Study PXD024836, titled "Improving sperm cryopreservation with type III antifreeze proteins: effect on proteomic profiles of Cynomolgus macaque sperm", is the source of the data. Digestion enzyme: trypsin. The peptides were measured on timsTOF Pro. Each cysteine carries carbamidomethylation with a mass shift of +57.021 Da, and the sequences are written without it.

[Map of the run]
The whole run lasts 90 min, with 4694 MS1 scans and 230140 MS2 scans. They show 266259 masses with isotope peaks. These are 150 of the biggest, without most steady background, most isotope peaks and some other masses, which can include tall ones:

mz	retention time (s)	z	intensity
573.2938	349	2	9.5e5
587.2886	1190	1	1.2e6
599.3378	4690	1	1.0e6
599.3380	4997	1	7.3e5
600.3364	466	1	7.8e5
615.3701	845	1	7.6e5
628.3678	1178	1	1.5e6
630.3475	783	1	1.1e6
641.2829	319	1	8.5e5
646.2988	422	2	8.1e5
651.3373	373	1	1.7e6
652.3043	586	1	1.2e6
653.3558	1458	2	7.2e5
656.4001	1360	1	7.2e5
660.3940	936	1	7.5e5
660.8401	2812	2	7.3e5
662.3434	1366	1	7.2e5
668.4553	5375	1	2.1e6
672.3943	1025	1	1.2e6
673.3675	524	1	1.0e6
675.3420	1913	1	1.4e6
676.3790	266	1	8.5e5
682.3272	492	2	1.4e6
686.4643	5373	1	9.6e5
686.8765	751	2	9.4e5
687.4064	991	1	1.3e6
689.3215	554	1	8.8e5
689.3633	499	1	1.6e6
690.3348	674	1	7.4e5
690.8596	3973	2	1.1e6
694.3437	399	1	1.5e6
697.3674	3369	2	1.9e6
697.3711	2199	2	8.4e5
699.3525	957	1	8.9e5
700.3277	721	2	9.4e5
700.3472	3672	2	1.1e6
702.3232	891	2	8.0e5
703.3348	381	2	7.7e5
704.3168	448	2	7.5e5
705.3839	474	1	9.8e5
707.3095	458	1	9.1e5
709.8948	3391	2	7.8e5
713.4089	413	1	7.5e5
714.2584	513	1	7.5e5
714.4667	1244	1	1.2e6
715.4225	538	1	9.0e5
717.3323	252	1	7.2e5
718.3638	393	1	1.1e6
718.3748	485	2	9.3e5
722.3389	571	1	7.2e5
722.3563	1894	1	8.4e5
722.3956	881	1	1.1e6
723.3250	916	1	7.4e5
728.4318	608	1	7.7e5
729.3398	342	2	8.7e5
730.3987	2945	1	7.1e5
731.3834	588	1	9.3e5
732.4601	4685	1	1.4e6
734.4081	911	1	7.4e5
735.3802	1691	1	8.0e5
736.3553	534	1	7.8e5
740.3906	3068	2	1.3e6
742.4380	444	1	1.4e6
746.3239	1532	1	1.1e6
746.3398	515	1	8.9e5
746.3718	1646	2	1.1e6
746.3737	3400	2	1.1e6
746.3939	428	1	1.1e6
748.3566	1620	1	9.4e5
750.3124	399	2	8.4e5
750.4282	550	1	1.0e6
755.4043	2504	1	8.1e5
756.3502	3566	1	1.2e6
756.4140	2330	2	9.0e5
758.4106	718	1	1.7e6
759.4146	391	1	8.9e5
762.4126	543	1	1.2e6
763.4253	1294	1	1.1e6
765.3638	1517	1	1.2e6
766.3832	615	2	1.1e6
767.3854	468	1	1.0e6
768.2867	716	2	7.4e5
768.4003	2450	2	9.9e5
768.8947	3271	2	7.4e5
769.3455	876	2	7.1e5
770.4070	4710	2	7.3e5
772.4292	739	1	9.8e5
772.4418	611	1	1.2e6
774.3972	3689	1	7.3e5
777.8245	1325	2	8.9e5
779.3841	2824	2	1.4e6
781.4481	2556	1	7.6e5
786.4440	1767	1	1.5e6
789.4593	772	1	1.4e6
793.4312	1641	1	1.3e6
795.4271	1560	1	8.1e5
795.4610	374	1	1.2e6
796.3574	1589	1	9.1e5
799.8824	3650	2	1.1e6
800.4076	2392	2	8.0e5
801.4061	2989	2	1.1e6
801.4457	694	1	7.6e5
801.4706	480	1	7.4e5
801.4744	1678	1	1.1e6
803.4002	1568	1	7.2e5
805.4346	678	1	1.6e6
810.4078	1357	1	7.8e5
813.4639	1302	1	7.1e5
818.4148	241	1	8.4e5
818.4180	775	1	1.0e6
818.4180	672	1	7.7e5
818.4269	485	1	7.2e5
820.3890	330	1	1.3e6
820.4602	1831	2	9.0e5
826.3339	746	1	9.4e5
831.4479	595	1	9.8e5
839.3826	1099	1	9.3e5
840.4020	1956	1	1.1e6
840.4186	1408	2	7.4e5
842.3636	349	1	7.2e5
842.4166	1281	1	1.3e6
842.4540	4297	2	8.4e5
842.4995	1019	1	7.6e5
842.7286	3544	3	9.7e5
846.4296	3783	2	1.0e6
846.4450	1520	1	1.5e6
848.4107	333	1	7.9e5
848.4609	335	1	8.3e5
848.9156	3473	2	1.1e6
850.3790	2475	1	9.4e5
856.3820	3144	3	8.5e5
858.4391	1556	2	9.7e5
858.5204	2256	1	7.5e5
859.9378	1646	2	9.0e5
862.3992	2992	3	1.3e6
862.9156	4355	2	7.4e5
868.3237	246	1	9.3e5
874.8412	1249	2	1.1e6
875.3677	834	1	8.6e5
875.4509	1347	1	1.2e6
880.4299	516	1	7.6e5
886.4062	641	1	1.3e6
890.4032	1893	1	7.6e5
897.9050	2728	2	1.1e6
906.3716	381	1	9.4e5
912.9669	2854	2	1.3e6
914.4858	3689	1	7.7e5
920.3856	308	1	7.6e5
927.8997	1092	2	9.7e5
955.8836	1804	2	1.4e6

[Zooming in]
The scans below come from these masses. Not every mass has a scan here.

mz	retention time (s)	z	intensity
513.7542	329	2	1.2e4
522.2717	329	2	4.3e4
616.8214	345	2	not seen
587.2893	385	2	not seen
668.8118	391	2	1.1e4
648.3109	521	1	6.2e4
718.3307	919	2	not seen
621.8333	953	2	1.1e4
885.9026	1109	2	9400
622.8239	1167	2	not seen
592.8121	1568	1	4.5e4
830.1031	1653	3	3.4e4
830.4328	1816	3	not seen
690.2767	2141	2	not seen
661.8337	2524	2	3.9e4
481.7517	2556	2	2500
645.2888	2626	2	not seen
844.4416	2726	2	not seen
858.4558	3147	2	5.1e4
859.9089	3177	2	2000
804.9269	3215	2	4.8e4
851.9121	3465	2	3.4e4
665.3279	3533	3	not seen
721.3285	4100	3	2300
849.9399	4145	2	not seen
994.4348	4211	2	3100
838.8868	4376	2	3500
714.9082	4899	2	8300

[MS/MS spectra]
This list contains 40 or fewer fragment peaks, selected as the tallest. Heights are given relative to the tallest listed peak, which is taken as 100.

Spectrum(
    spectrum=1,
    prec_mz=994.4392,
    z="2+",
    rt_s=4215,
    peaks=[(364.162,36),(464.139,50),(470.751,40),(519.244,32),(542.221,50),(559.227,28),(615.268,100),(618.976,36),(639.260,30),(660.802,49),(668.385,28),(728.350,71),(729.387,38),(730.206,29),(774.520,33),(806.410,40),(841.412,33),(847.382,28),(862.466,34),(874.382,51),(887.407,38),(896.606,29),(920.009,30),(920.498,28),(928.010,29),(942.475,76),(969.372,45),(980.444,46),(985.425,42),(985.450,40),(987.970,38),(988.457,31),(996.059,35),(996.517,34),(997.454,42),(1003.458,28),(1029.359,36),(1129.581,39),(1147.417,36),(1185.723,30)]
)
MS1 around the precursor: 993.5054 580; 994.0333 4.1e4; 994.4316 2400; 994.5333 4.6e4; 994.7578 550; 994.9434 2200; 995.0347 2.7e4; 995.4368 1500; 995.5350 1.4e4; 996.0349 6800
Annotated peaks:
615.268	y6
728.350	y7
942.475	y9
730.206	b7-17
985.450	parent-18^2+
Shortlist:
* ESDEGDNLWTLLSSPSTH | toss-up

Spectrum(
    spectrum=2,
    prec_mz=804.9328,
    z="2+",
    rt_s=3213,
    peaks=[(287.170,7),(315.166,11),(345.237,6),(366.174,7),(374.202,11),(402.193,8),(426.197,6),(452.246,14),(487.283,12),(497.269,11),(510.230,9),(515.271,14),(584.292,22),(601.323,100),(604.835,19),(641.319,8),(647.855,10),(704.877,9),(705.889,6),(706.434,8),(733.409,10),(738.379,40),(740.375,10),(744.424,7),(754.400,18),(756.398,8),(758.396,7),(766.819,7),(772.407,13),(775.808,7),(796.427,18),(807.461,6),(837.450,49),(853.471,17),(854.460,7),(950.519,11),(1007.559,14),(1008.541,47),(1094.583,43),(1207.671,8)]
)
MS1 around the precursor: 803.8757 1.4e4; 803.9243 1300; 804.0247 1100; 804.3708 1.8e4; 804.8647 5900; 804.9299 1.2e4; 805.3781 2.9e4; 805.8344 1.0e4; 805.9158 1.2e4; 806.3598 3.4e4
Annotated peaks:
601.323	y5
738.379	y6
837.450	y7
950.519	y8
1007.559	y9
1094.583	y10
1207.671	y11
647.855	y12^2+
315.166	b4
402.193	b5
515.271	b6
772.407	b9
1008.541	b11
497.269	b6-18
584.292	b7-18
641.319	b8-18
754.400	b9-18
853.471	b10-18
287.170	a4
374.202	a5
487.283	a6
796.427	parent-17^2+
Shortlist:
* GSGLSLSGIVHPELSR | toss-up
* GSGLSLSGLVHPELSR | toss-up
These differ only by I and L, which have the same mass.

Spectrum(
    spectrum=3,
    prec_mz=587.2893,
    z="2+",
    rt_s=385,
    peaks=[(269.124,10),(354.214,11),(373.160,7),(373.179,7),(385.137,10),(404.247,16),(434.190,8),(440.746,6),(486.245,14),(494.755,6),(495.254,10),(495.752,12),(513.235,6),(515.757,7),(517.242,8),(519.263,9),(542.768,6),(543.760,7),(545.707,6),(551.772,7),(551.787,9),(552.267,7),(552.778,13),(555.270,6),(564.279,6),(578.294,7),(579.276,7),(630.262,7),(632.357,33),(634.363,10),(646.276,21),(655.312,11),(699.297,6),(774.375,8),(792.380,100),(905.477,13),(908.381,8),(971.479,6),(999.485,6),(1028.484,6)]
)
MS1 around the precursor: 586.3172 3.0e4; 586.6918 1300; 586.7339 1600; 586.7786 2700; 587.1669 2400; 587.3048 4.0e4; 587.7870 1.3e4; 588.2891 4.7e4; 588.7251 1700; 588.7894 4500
Annotated peaks:
404.247	y3
519.263	y4
632.357	y5
792.380	y6
905.477	y7
494.755	y8^2+
551.787	y9^2+
269.124	b3
655.312	b6
774.375	y6-18
971.479	y8-17
486.245	y8-17^2+
542.768	y9-18^2+
578.294	parent-18^2+
517.242	int(CIDK)
Shortlist:
* ANT[-18.0106]LCIDKEK | very likely

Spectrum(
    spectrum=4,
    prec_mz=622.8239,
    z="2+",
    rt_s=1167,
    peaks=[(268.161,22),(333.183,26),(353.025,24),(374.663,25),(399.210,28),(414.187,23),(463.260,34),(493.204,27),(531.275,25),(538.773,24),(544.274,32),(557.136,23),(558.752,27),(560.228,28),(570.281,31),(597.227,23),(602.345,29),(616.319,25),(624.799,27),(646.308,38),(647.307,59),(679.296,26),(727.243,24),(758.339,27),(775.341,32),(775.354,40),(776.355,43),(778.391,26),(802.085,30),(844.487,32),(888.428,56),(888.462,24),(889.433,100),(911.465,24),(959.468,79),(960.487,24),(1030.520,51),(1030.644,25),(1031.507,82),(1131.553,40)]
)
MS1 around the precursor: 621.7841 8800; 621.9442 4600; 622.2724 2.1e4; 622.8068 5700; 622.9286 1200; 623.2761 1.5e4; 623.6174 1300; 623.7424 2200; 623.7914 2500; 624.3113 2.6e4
Annotated peaks:
531.275	y4
646.308	y5
775.354	y6
888.428	y7
959.468	y8
1030.520	y9
1131.553	y10
758.339	y6-17
268.161	b3-18
Shortlist:
* LTAALEDEQVR | near certain

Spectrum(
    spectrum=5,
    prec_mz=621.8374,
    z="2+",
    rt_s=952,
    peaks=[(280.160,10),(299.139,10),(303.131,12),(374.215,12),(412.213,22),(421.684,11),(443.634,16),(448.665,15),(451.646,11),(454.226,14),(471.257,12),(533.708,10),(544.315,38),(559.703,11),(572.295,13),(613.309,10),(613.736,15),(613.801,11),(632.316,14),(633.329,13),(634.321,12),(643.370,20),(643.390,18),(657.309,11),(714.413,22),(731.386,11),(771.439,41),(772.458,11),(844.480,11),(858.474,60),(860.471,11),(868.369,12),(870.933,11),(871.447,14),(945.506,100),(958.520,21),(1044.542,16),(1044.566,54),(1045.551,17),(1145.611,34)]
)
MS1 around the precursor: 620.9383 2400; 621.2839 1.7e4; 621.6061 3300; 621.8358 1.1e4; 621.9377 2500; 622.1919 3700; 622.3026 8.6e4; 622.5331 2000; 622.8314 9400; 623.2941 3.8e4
Annotated peaks:
374.215	y3
544.315	y5
643.390	y6
714.413	y7
771.439	y8
858.474	y9
945.506	y10
1044.566	y11
1145.611	y12
280.160	b3-18
454.226	b5-18
Shortlist:
* PTVSSGAVGLAQR | near certain

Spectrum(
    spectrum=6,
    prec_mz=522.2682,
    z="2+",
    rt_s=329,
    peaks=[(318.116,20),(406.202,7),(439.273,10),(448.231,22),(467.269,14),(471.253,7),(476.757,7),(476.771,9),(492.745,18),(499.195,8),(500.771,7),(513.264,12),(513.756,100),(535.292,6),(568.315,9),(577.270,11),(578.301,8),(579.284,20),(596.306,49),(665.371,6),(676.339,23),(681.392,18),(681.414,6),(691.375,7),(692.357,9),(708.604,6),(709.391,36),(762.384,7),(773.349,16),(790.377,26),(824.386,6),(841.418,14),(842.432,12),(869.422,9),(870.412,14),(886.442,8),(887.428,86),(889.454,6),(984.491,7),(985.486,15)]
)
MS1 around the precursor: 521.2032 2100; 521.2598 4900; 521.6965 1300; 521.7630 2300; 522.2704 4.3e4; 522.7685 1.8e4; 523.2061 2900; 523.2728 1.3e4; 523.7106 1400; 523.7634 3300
Annotated peaks:
448.231	y3
577.270	y4
676.339	y5
790.377	y6
887.428	y7
467.269	b4
596.306	b5
709.391	b6
869.422	b7
318.116	y2-17
773.349	y6-17
870.412	y7-17
578.301	b5-18
579.284	b5-17
691.375	b6-18
692.357	b6-17
439.273	a4
568.315	a5
681.392	a6
513.264	parent-18^2+
513.756	parent-17^2+
Shortlist:
* RPNVELCR | near certain

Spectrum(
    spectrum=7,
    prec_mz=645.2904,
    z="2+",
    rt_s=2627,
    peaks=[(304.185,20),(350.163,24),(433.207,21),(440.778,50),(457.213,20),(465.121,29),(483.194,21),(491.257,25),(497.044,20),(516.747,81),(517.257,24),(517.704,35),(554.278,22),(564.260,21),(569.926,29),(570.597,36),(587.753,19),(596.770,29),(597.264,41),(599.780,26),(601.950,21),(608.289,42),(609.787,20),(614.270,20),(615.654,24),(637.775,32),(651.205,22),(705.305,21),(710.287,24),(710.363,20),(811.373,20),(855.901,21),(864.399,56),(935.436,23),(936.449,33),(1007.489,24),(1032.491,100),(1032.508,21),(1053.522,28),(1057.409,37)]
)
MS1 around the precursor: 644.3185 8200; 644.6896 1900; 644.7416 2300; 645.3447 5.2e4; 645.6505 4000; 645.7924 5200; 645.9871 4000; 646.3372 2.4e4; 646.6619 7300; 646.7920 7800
Annotated peaks:
864.399	y7
935.436	y8
1032.491	y9
516.747	y9^2+
483.194	b5
587.753	y10-18^2+
Shortlist:
* PCPAGHFNSFR | near certain

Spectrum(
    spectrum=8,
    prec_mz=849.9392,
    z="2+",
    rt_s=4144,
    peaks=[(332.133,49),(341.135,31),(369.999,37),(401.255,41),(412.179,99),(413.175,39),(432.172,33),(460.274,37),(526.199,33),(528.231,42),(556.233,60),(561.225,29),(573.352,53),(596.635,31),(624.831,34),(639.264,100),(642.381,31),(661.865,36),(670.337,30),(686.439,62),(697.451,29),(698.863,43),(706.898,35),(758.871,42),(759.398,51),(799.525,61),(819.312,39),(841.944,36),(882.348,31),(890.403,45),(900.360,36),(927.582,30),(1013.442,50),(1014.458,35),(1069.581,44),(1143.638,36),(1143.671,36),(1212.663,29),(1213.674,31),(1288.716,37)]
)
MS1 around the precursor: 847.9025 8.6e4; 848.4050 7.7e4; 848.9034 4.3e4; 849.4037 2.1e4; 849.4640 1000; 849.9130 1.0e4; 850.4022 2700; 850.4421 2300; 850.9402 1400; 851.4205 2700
Annotated peaks:
460.274	y4
573.352	y5
686.439	y6
799.525	y7
927.582	y8
1143.671	y10
412.179	b5
556.233	b7
900.360	b10
1013.442	b11
1212.663	y11-18
1213.674	y11-17
639.264	b8-18
882.348	b10-18
432.172	int(STDQ)
Shortlist:
* [-17.0265]-QTGAAGSTDQILLEIAK | very likely

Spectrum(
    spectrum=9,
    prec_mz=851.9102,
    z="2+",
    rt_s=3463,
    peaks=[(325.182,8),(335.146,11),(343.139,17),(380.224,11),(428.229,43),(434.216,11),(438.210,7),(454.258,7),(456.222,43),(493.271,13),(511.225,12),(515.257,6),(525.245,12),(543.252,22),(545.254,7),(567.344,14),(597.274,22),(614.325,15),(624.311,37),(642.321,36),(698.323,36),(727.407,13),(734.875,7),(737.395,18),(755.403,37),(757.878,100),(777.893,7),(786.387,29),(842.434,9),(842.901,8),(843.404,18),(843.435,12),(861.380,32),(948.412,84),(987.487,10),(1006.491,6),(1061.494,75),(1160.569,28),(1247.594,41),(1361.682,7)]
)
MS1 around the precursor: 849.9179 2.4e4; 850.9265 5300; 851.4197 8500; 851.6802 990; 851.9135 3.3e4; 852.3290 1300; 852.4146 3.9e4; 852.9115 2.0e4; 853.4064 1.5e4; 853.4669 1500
Annotated peaks:
335.146	y2
434.216	y3
597.274	y4
698.323	y5
861.380	y6
948.412	y7
1061.494	y8
1160.569	y9
1247.594	y10
757.878	y13^2+
786.387	y14^2+
343.139	b4
456.222	b5
543.252	b6
642.321	b7
755.403	b8
842.434	b9
438.210	b5-18
525.245	b6-18
737.395	b8-18
987.487	b10-18
428.229	a5
515.257	a6
614.325	a7
727.407	a8
842.901	parent-18^2+
843.404	parent-17^2+
325.182	int(GPGL)
454.258	int(PGLSV)
567.344	int(PGLSVL)
Shortlist:
* MGPGLSVLSYTYVCR | near certain

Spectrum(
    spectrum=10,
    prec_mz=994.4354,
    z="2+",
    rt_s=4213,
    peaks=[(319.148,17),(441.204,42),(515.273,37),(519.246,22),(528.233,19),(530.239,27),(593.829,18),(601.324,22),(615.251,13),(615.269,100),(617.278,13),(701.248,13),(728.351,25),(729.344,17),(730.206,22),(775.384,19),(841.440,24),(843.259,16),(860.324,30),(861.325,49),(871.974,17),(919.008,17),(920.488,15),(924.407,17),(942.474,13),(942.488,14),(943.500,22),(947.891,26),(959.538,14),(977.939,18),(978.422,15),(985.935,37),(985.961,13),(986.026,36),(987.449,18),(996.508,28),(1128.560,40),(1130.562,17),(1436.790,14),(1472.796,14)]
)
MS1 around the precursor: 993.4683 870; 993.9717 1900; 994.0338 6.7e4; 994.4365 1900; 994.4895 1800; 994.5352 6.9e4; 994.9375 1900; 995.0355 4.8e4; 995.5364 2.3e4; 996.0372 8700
Annotated peaks:
441.204	y4
528.233	y5
615.269	y6
728.351	y7
841.440	y8
942.488	y9
1128.560	y10
860.324	b8
730.206	b7-17
985.935	parent-17^2+
Shortlist:
* ESDEGDNLWTLLSSPSTH | very likely

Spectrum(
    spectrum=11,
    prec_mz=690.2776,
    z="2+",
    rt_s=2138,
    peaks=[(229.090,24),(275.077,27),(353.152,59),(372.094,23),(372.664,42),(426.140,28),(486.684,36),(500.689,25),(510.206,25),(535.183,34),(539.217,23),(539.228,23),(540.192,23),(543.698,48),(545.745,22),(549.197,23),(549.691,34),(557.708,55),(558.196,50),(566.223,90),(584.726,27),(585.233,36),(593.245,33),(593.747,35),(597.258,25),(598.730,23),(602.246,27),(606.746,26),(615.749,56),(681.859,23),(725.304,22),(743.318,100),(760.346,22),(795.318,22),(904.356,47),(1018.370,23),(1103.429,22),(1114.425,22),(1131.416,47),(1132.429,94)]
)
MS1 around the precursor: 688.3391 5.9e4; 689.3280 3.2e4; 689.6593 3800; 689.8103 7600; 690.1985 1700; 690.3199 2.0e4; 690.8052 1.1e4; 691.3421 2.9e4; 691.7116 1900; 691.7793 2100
Annotated peaks:
353.152	b3
539.228	b4
743.318	b6
1131.416	b9
566.223	b9^2+
615.749	b10^2+
725.304	b6-18
500.689	b8-17^2+
557.708	b9-17^2+
606.746	b10-18^2+
1103.429	a9
Shortlist:
* SQHWGFCNNVM | near certain

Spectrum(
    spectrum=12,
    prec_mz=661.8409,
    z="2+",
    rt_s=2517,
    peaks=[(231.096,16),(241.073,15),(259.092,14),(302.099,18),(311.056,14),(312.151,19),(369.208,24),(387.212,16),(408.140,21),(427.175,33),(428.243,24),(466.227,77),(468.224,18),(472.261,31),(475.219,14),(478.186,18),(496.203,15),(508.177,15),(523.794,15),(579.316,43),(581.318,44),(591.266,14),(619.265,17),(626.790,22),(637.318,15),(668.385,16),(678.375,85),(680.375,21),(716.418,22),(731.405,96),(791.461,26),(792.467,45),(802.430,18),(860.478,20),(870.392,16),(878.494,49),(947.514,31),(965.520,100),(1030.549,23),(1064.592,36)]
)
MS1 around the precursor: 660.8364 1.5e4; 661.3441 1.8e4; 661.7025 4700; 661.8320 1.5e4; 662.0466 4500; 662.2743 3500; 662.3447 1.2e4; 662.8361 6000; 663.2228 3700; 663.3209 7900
Annotated peaks:
466.227	y4
579.316	y5
678.375	y6
791.461	y7
878.494	y8
965.520	y9
1064.592	y10
259.092	b2
860.478	y8-18
947.514	y9-18
523.794	y10-18^2+
427.175	b4-18
231.096	a2
Shortlist:
* EEVSSLVISTMK | near certain

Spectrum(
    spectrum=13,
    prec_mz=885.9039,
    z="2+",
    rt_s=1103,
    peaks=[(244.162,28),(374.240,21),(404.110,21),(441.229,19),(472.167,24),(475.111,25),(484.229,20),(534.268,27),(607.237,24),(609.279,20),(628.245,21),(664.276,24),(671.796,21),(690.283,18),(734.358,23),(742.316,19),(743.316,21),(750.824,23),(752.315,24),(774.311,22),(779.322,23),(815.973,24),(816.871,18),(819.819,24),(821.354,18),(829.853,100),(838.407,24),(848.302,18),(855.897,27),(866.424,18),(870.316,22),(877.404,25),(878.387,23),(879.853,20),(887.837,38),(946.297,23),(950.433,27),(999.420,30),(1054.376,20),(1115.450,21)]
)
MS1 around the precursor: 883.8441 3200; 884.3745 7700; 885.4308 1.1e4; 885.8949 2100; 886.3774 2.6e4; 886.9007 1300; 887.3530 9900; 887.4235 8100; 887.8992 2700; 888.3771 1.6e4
Annotated peaks:
374.240	y3
534.268	y4
609.279	b6
690.283	b13-18^2+
877.404	parent-17^2+
Shortlist:
* PGPGHYNVSEAQCNIK | toss-up

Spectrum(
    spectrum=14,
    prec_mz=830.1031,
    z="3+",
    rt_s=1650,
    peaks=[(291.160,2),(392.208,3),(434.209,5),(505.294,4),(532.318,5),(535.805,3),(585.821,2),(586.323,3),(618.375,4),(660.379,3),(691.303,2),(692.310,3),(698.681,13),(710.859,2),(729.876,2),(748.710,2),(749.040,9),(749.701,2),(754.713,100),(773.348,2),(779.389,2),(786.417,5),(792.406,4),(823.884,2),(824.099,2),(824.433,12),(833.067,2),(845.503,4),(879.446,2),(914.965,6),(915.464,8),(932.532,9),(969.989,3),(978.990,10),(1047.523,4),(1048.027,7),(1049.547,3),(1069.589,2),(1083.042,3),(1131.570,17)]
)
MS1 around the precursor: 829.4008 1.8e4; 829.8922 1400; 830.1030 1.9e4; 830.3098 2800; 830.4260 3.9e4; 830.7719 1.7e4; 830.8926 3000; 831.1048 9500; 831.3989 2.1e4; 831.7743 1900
Annotated peaks:
291.160	y3
392.208	y4
505.294	y5
618.375	y6
845.503	y8
932.532	y9
1069.589	y10
585.821	y11^2+
729.876	y14^2+
786.417	y15^2+
879.446	y17^2+
914.965	y18^2+
978.990	y19^2+
1047.523	y20^2+
1083.042	y21^2+
1131.570	y22^2+
754.713	y22^3+
792.406	y23^3+
532.318	b5
660.379	b6
969.989	y19-18^2+
824.099	parent-18^3+
824.433	parent-17^3+
434.209	int(PAHQ)
586.323	y11^2+ iso1
915.464	y18^2+ iso1
1048.027	y20^2+ iso1
Shortlist:
* LIPAHQAADLSSNTHSQVLLTGSK | near certain

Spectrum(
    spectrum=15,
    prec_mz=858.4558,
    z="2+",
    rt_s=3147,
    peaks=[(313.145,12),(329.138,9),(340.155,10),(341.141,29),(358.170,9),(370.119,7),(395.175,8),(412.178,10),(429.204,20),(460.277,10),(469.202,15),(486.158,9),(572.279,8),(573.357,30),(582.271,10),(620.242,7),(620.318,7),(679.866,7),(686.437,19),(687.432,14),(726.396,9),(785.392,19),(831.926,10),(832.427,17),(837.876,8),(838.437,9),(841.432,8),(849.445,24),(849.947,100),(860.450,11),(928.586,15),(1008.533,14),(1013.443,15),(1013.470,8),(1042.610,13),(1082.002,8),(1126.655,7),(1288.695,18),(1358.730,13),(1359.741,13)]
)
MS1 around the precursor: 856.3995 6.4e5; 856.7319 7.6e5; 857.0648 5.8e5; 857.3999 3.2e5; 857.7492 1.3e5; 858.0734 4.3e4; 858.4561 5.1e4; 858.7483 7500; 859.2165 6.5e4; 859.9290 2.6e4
Against scan 8, the neutral mass is about 17.03 Da heavier. The peaks in common include scan 8's y4, y5 and y6. Moved by the same mass: scan 8's b5 to 429.204.
Annotated peaks:
460.277	y4
573.357	y5
686.437	y6
1042.610	y9
1358.730	y13
679.866	y13^2+
358.170	b4
429.204	b5
1126.655	y10-17
340.155	b4-18
341.141	b4-17
412.178	b5-17
469.202	b6-17
1013.443	b11-17
849.445	parent-18^2+
849.947	parent-17^2+
1359.741	y13 iso1
Shortlist:
* QTGAAGSTDQILLEIAK | very likely

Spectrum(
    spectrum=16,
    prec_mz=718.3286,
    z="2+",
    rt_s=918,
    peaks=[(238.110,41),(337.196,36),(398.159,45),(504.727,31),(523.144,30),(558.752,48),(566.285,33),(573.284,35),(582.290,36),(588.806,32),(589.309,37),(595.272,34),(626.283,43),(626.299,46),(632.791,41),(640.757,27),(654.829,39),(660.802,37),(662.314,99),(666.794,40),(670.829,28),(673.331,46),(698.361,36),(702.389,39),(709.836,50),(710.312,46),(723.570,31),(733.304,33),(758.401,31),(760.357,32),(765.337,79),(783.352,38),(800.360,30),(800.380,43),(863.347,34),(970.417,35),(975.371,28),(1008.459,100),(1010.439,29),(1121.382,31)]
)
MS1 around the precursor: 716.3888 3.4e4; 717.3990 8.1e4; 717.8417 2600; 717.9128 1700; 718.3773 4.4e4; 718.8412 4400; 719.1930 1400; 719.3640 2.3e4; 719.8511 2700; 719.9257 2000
Annotated peaks: no ion series assigned
Shortlist: unidentified

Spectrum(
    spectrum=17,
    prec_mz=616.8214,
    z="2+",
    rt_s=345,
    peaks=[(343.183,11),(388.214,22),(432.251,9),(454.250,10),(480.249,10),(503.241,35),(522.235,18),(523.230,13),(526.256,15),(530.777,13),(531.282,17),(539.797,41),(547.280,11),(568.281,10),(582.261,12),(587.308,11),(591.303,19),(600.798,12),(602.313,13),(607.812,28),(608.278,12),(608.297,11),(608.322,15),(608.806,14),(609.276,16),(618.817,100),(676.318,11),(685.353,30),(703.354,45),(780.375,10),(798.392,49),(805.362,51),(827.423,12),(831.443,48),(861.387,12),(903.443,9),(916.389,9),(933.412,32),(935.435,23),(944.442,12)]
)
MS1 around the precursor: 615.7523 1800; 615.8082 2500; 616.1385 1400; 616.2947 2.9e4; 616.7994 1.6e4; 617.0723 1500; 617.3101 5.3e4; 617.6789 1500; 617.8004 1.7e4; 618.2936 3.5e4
Annotated peaks:
388.214	y4
503.241	y5
602.313	y6
703.354	y7
831.443	y8
480.249	y9^2+
530.777	y10^2+
685.353	y7-18
343.183	y7-18^2+
827.423	b8-18
607.812	parent-18^2+
608.297	parent-17^2+
Shortlist:
* TATQKTVDGPSK | near certain

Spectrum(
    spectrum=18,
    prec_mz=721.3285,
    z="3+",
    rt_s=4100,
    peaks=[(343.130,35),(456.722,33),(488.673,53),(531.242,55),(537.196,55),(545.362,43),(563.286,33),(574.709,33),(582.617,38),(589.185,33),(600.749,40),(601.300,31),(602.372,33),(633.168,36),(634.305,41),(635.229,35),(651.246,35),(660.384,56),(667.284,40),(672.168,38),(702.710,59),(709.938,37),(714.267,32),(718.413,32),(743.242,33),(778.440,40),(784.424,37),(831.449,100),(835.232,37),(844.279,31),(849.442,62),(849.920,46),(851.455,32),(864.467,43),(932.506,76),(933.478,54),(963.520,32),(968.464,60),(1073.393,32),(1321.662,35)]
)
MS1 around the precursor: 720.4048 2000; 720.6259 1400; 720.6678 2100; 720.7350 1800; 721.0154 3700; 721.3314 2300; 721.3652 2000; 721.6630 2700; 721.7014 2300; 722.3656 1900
Annotated peaks: no ion series assigned
Shortlist: none found

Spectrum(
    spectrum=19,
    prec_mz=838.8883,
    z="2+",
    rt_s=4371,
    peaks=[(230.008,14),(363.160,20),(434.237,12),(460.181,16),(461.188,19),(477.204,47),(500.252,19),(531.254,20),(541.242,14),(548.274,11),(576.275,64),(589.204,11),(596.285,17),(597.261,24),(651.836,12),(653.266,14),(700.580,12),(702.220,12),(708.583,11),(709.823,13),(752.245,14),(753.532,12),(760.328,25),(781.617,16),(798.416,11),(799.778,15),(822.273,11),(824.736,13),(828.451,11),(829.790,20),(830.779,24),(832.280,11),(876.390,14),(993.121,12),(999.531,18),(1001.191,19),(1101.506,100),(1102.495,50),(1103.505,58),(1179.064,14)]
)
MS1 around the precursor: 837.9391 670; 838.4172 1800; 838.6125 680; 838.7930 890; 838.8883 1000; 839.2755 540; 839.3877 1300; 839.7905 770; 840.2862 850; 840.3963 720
Annotated peaks:
597.261	y5
760.328	y6
1101.506	y9
363.160	b3
477.204	b4
576.275	b5
460.181	b4-17
548.274	a5
Shortlist:
* SQFNVPMLYFMGDK | likely

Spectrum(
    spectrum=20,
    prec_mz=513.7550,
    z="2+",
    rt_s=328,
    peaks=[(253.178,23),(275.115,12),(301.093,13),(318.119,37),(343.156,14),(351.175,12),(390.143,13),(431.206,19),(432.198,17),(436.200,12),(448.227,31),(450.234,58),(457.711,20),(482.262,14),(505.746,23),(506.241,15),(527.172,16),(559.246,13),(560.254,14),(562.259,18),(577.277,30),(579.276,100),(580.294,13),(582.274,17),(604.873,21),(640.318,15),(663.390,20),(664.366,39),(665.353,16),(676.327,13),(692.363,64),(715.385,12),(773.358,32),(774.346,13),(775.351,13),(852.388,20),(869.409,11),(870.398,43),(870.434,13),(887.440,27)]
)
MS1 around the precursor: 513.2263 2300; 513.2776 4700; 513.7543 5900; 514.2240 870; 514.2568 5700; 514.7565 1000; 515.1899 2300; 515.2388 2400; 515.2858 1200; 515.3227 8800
Against scan 6, the neutral mass is about 17.03 Da lighter. Recurring here: scan 6's y3, y4 and y5. Moved by the same mass: scan 6's b4 to 450.234, b5 to 579.276, b6 to 692.363, b7 to 852.388, y6 to 773.358.
Annotated peaks:
448.227	y3
577.277	y4
676.327	y5
773.358	y6
870.398	y7
351.175	b3
450.234	b4
579.276	b5
692.363	b6
852.388	b7
318.119	y2-17
431.206	y3-17
560.254	y4-17
562.259	b5-17
664.366	a6
Shortlist:
* RPN[-17.0265]VELCR | likely

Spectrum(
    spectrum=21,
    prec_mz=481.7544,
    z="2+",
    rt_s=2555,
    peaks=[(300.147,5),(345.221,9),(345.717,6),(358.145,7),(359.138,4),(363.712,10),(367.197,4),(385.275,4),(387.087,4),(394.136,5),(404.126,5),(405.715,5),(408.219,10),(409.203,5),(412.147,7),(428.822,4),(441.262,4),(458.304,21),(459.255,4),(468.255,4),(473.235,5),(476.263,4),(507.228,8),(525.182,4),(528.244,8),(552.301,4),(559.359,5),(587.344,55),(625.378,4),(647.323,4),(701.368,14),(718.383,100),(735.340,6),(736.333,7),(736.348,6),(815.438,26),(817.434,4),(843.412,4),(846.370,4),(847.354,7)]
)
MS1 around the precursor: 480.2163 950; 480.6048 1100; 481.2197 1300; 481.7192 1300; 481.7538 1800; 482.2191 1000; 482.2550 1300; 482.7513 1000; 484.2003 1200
Annotated peaks:
345.221	y3
458.304	y4
587.344	y5
718.383	y6
815.438	y7
408.219	y7^2+
473.235	parent-17^2+
528.244	int(PMELG)
Shortlist:
* FPMELGIR | very likely

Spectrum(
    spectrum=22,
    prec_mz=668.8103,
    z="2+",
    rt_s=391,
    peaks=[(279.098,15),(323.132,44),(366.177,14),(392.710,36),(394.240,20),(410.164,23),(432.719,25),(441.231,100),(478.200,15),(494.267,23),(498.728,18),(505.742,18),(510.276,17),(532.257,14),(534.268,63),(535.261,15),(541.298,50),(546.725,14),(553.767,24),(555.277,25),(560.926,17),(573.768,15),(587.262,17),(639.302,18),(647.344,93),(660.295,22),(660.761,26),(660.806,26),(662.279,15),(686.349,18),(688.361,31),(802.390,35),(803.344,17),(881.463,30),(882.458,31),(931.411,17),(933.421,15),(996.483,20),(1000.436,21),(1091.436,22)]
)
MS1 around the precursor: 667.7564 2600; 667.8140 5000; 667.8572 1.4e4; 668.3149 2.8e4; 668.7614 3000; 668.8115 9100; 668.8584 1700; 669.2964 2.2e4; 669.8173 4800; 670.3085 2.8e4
Annotated peaks:
534.268	y4
647.344	y5
392.710	y6^2+
881.463	y7
441.231	y7^2+
996.483	y8
803.344	b7
931.411	b8
1091.436	b9
432.719	y7-17^2+
553.767	y9-18^2+
323.132	b3-18
587.262	b10-17^2+
660.295	parent-17^2+
478.200	int(QDPH)
882.458	y7 iso1
Shortlist:
* [-18.0106]-ETQDPHLQCVK | toss-up

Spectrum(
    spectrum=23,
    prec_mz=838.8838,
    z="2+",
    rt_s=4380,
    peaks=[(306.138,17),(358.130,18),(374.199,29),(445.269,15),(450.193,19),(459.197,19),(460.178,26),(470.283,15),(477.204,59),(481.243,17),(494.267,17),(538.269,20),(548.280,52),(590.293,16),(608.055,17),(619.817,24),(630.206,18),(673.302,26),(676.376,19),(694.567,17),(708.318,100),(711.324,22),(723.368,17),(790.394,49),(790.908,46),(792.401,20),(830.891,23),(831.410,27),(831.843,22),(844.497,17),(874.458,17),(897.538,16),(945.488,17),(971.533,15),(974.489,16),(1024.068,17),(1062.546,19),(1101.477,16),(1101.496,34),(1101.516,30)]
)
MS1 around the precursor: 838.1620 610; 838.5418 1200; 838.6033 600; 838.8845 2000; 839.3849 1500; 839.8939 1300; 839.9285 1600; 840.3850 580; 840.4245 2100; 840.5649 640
Annotated peaks:
450.193	y4
1101.516	y9
477.204	b4
459.197	b4-18
460.178	b4-17
Shortlist:
* SQFNVPMLYFMGDK | toss-up

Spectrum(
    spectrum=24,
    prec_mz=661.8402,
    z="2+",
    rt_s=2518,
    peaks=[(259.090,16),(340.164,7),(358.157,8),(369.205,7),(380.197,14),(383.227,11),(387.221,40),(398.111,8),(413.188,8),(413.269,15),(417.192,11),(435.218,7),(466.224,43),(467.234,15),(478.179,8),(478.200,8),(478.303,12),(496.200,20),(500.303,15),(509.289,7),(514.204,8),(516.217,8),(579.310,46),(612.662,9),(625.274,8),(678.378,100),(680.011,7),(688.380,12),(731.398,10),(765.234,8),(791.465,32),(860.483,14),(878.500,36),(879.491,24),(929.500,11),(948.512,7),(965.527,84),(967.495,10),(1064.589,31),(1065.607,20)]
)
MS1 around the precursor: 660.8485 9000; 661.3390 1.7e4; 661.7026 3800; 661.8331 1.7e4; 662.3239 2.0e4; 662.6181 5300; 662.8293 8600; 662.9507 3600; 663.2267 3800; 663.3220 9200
Same precursor as scan 12 and at about the same time. Shared peaks include that scan's b2, y4, y5, y6, y7, y8, y9 and y10.
Annotated peaks:
466.224	y4
579.310	y5
678.378	y6
791.465	y7
878.500	y8
965.527	y9
1064.589	y10
259.090	b2
358.157	b3
860.483	y8-18
948.512	y9-17
514.204	b5-18
387.221	int(VSSL)
413.269	int(SLVI)
Shortlist:
* EEVSSLVISTMK | near certain

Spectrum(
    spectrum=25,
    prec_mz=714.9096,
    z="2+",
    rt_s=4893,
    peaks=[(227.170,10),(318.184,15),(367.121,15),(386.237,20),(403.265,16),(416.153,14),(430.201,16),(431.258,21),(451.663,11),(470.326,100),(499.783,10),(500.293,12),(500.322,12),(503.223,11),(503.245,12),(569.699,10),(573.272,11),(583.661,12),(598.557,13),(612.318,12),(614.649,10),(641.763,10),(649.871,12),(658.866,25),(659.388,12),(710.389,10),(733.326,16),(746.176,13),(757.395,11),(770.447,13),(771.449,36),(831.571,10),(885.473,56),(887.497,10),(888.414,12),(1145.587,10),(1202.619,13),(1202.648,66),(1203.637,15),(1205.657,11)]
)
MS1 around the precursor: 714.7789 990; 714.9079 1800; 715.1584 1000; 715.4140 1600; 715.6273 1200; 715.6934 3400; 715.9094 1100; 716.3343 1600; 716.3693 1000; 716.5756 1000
Annotated peaks:
470.326	y4
770.447	y6
885.473	y7
499.783	y8^2+
1202.648	y10
227.170	b2
431.258	b4
403.265	a4
416.153	int(DNW)
Shortlist:
* IIGFLDNWPLLK | very likely

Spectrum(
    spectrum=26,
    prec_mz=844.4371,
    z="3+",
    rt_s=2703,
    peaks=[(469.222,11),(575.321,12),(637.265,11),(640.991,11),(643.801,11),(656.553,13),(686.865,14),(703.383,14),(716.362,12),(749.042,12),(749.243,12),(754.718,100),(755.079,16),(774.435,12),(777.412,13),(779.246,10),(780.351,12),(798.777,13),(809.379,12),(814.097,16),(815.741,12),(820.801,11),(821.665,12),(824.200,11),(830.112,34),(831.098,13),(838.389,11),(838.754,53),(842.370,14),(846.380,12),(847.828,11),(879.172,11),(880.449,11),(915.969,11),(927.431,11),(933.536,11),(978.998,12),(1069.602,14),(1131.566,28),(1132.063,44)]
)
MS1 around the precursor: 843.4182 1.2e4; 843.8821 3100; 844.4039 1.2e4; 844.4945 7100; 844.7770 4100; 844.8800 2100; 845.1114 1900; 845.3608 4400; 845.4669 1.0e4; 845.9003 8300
Annotated peaks:
1069.602	y10
978.998	y19^2+
1131.566	y22^2+
754.718	y22^3+
575.321	b5
703.383	b6
774.435	b7
777.412	y15-18^2+
838.754	parent-17^3+
1132.063	y22^2+ iso1
Shortlist:
* [+43.0058]-LIPAHQAADLSSNTHSQVLLTGSK | long shot

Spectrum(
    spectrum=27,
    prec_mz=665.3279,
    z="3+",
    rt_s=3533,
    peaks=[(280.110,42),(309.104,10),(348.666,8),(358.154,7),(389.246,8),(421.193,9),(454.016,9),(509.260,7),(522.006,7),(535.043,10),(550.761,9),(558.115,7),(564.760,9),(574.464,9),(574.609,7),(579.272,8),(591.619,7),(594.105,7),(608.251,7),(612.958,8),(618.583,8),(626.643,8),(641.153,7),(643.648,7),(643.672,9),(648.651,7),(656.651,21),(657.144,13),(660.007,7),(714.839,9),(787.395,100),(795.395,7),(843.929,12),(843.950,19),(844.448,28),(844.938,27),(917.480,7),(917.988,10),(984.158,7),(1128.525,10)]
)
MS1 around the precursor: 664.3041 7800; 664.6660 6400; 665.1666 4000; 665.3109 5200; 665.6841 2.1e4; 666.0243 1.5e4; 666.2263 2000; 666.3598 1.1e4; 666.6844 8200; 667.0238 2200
Annotated peaks: no ion series assigned
Shortlist: no reliable match

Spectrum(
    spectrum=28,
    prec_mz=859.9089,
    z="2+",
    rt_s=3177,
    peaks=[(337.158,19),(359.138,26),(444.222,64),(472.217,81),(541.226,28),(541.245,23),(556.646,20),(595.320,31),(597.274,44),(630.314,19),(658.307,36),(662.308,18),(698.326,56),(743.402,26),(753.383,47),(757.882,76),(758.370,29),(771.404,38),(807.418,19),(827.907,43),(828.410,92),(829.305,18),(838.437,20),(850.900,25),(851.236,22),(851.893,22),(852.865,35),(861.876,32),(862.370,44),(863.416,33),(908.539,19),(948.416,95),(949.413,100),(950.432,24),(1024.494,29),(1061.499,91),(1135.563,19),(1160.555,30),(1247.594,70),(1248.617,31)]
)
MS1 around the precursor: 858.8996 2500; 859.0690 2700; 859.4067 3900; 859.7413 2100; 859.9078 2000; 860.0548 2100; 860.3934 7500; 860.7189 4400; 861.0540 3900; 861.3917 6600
Relative to scan 9, this peptide measures about 16.00 Da heavier. Recurring here: scan 9's y4, y5, y7, y8, y9, y10 and y13^2+. Moved by the same mass: that scan's b4 to 359.138, b5 to 472.217, b7 to 658.307, b8 to 771.404.
Annotated peaks:
597.274	y4
698.326	y5
948.416	y7
1061.499	y8
1160.555	y9
1247.594	y10
757.882	y13^2+
359.138	b4
472.217	b5
658.307	b7
771.404	b8
541.245	b6-18
753.383	b8-18
444.222	a5
743.402	a8
827.907	parent-64^2+
850.900	parent-18^2+
949.413	y7 iso1
Shortlist:
* M[+15.9949]GPGLSVLSYTYVCR | near certain

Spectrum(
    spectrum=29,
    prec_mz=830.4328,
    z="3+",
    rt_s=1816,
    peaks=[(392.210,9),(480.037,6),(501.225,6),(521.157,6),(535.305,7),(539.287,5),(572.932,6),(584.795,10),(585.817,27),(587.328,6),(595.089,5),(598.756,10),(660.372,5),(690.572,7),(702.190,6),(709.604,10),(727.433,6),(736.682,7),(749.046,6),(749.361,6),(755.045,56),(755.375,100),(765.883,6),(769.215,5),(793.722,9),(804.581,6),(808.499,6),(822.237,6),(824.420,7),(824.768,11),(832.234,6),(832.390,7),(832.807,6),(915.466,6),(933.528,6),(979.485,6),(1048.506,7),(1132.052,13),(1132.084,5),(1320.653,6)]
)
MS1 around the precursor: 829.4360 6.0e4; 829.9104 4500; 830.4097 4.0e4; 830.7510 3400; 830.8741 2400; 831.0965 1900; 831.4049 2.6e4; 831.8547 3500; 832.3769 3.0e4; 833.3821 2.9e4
Relative to scan 14, the neutral mass is about 0.99 Da heavier. The peaks in common include that scan's b6, y4 and y11^2+. Shifted by that mass, divided by the ion's charge: scan 14's y18^2+ to 915.466, y19^2+ to 979.485, y22^2+ to 1132.084, y22^3+ to 755.045.
Annotated peaks:
392.210	y4
535.305	y10^2+
585.817	y11^2+
915.466	y18^2+
979.485	y19^2+
1132.084	y22^2+
755.045	y22^3+
660.372	b6
824.420	parent-18^3+
824.768	parent-17^3+
755.375	y22^3+ iso1
Shortlist:
* LIPAHQAADLSSN[+0.9840]THSQVLLTGSK | likely
* LIPAHQAADLSSNTHSQ[+0.9840]VLLTGSK | long shot
The fragments leave the site open.

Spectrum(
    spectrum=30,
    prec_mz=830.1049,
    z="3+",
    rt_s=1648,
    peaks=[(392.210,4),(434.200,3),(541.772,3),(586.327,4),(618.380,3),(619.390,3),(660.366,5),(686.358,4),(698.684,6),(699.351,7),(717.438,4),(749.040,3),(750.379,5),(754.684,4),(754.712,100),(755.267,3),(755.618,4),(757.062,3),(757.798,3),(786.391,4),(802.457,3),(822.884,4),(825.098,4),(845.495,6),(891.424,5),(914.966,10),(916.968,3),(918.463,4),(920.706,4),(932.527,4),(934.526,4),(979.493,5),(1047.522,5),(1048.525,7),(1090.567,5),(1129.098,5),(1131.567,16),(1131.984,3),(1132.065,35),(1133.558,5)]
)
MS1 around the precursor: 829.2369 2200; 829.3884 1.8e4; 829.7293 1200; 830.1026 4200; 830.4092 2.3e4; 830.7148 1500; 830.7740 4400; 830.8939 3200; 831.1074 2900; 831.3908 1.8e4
Same precursor as scan 14 and at about the same time. Shared peaks include that scan's y4, y6, y8, y9, y18^2+, y20^2+, y22^2+ and y22^3+.
Annotated peaks:
392.210	y4
618.380	y6
717.438	y7
845.495	y8
932.527	y9
686.358	y13^2+
914.966	y18^2+
1047.522	y20^2+
1131.567	y22^2+
754.712	y22^3+
660.366	b6
802.457	b8
1090.567	b21-18^2+
1132.065	y22^2+ iso1
Shortlist:
* LIPAHQAADLSSNTHSQVLLTGSK | very likely

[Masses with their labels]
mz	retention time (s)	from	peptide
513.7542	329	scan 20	RPN[-17.0265]VELCR (uncertain)
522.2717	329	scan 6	RPNVELCR
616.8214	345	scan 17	TATQKTVDGPSK
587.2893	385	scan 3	ANT[-18.0106]LCIDKEK
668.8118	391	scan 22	[-18.0106]-ETQDPHLQCVK (uncertain)
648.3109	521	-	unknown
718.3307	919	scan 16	unknown
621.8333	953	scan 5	PTVSSGAVGLAQR
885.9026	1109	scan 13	PGPGHYNVSEAQCNIK (uncertain)
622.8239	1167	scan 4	LTAALEDEQVR
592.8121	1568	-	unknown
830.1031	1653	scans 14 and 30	LIPAHQAADLSSNTHSQVLLTGSK
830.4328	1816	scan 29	LIPAHQAADLSSN[+0.9840]THSQVLLTGSK (uncertain)
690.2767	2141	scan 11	SQHWGFCNNVM
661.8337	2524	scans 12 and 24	EEVSSLVISTMK
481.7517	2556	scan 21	FPMELGIR
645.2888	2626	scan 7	PCPAGHFNSFR
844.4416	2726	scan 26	[+43.0058]-LIPAHQAADLSSNTHSQVLLTGSK (only a guess)
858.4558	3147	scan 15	QTGAAGSTDQILLEIAK
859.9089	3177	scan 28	M[+15.9949]GPGLSVLSYTYVCR
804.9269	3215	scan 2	GSGLSLSGIVHPELSR (I or L uncertain)
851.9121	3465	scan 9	MGPGLSVLSYTYVCR
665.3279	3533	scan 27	unknown
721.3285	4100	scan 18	unknown
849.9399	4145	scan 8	[-17.0265]-QTGAAGSTDQILLEIAK
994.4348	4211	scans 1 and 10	ESDEGDNLWTLLSSPSTH
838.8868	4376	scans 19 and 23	SQFNVPMLYFMGDK (uncertain)
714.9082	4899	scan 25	IIGFLDNWPLLK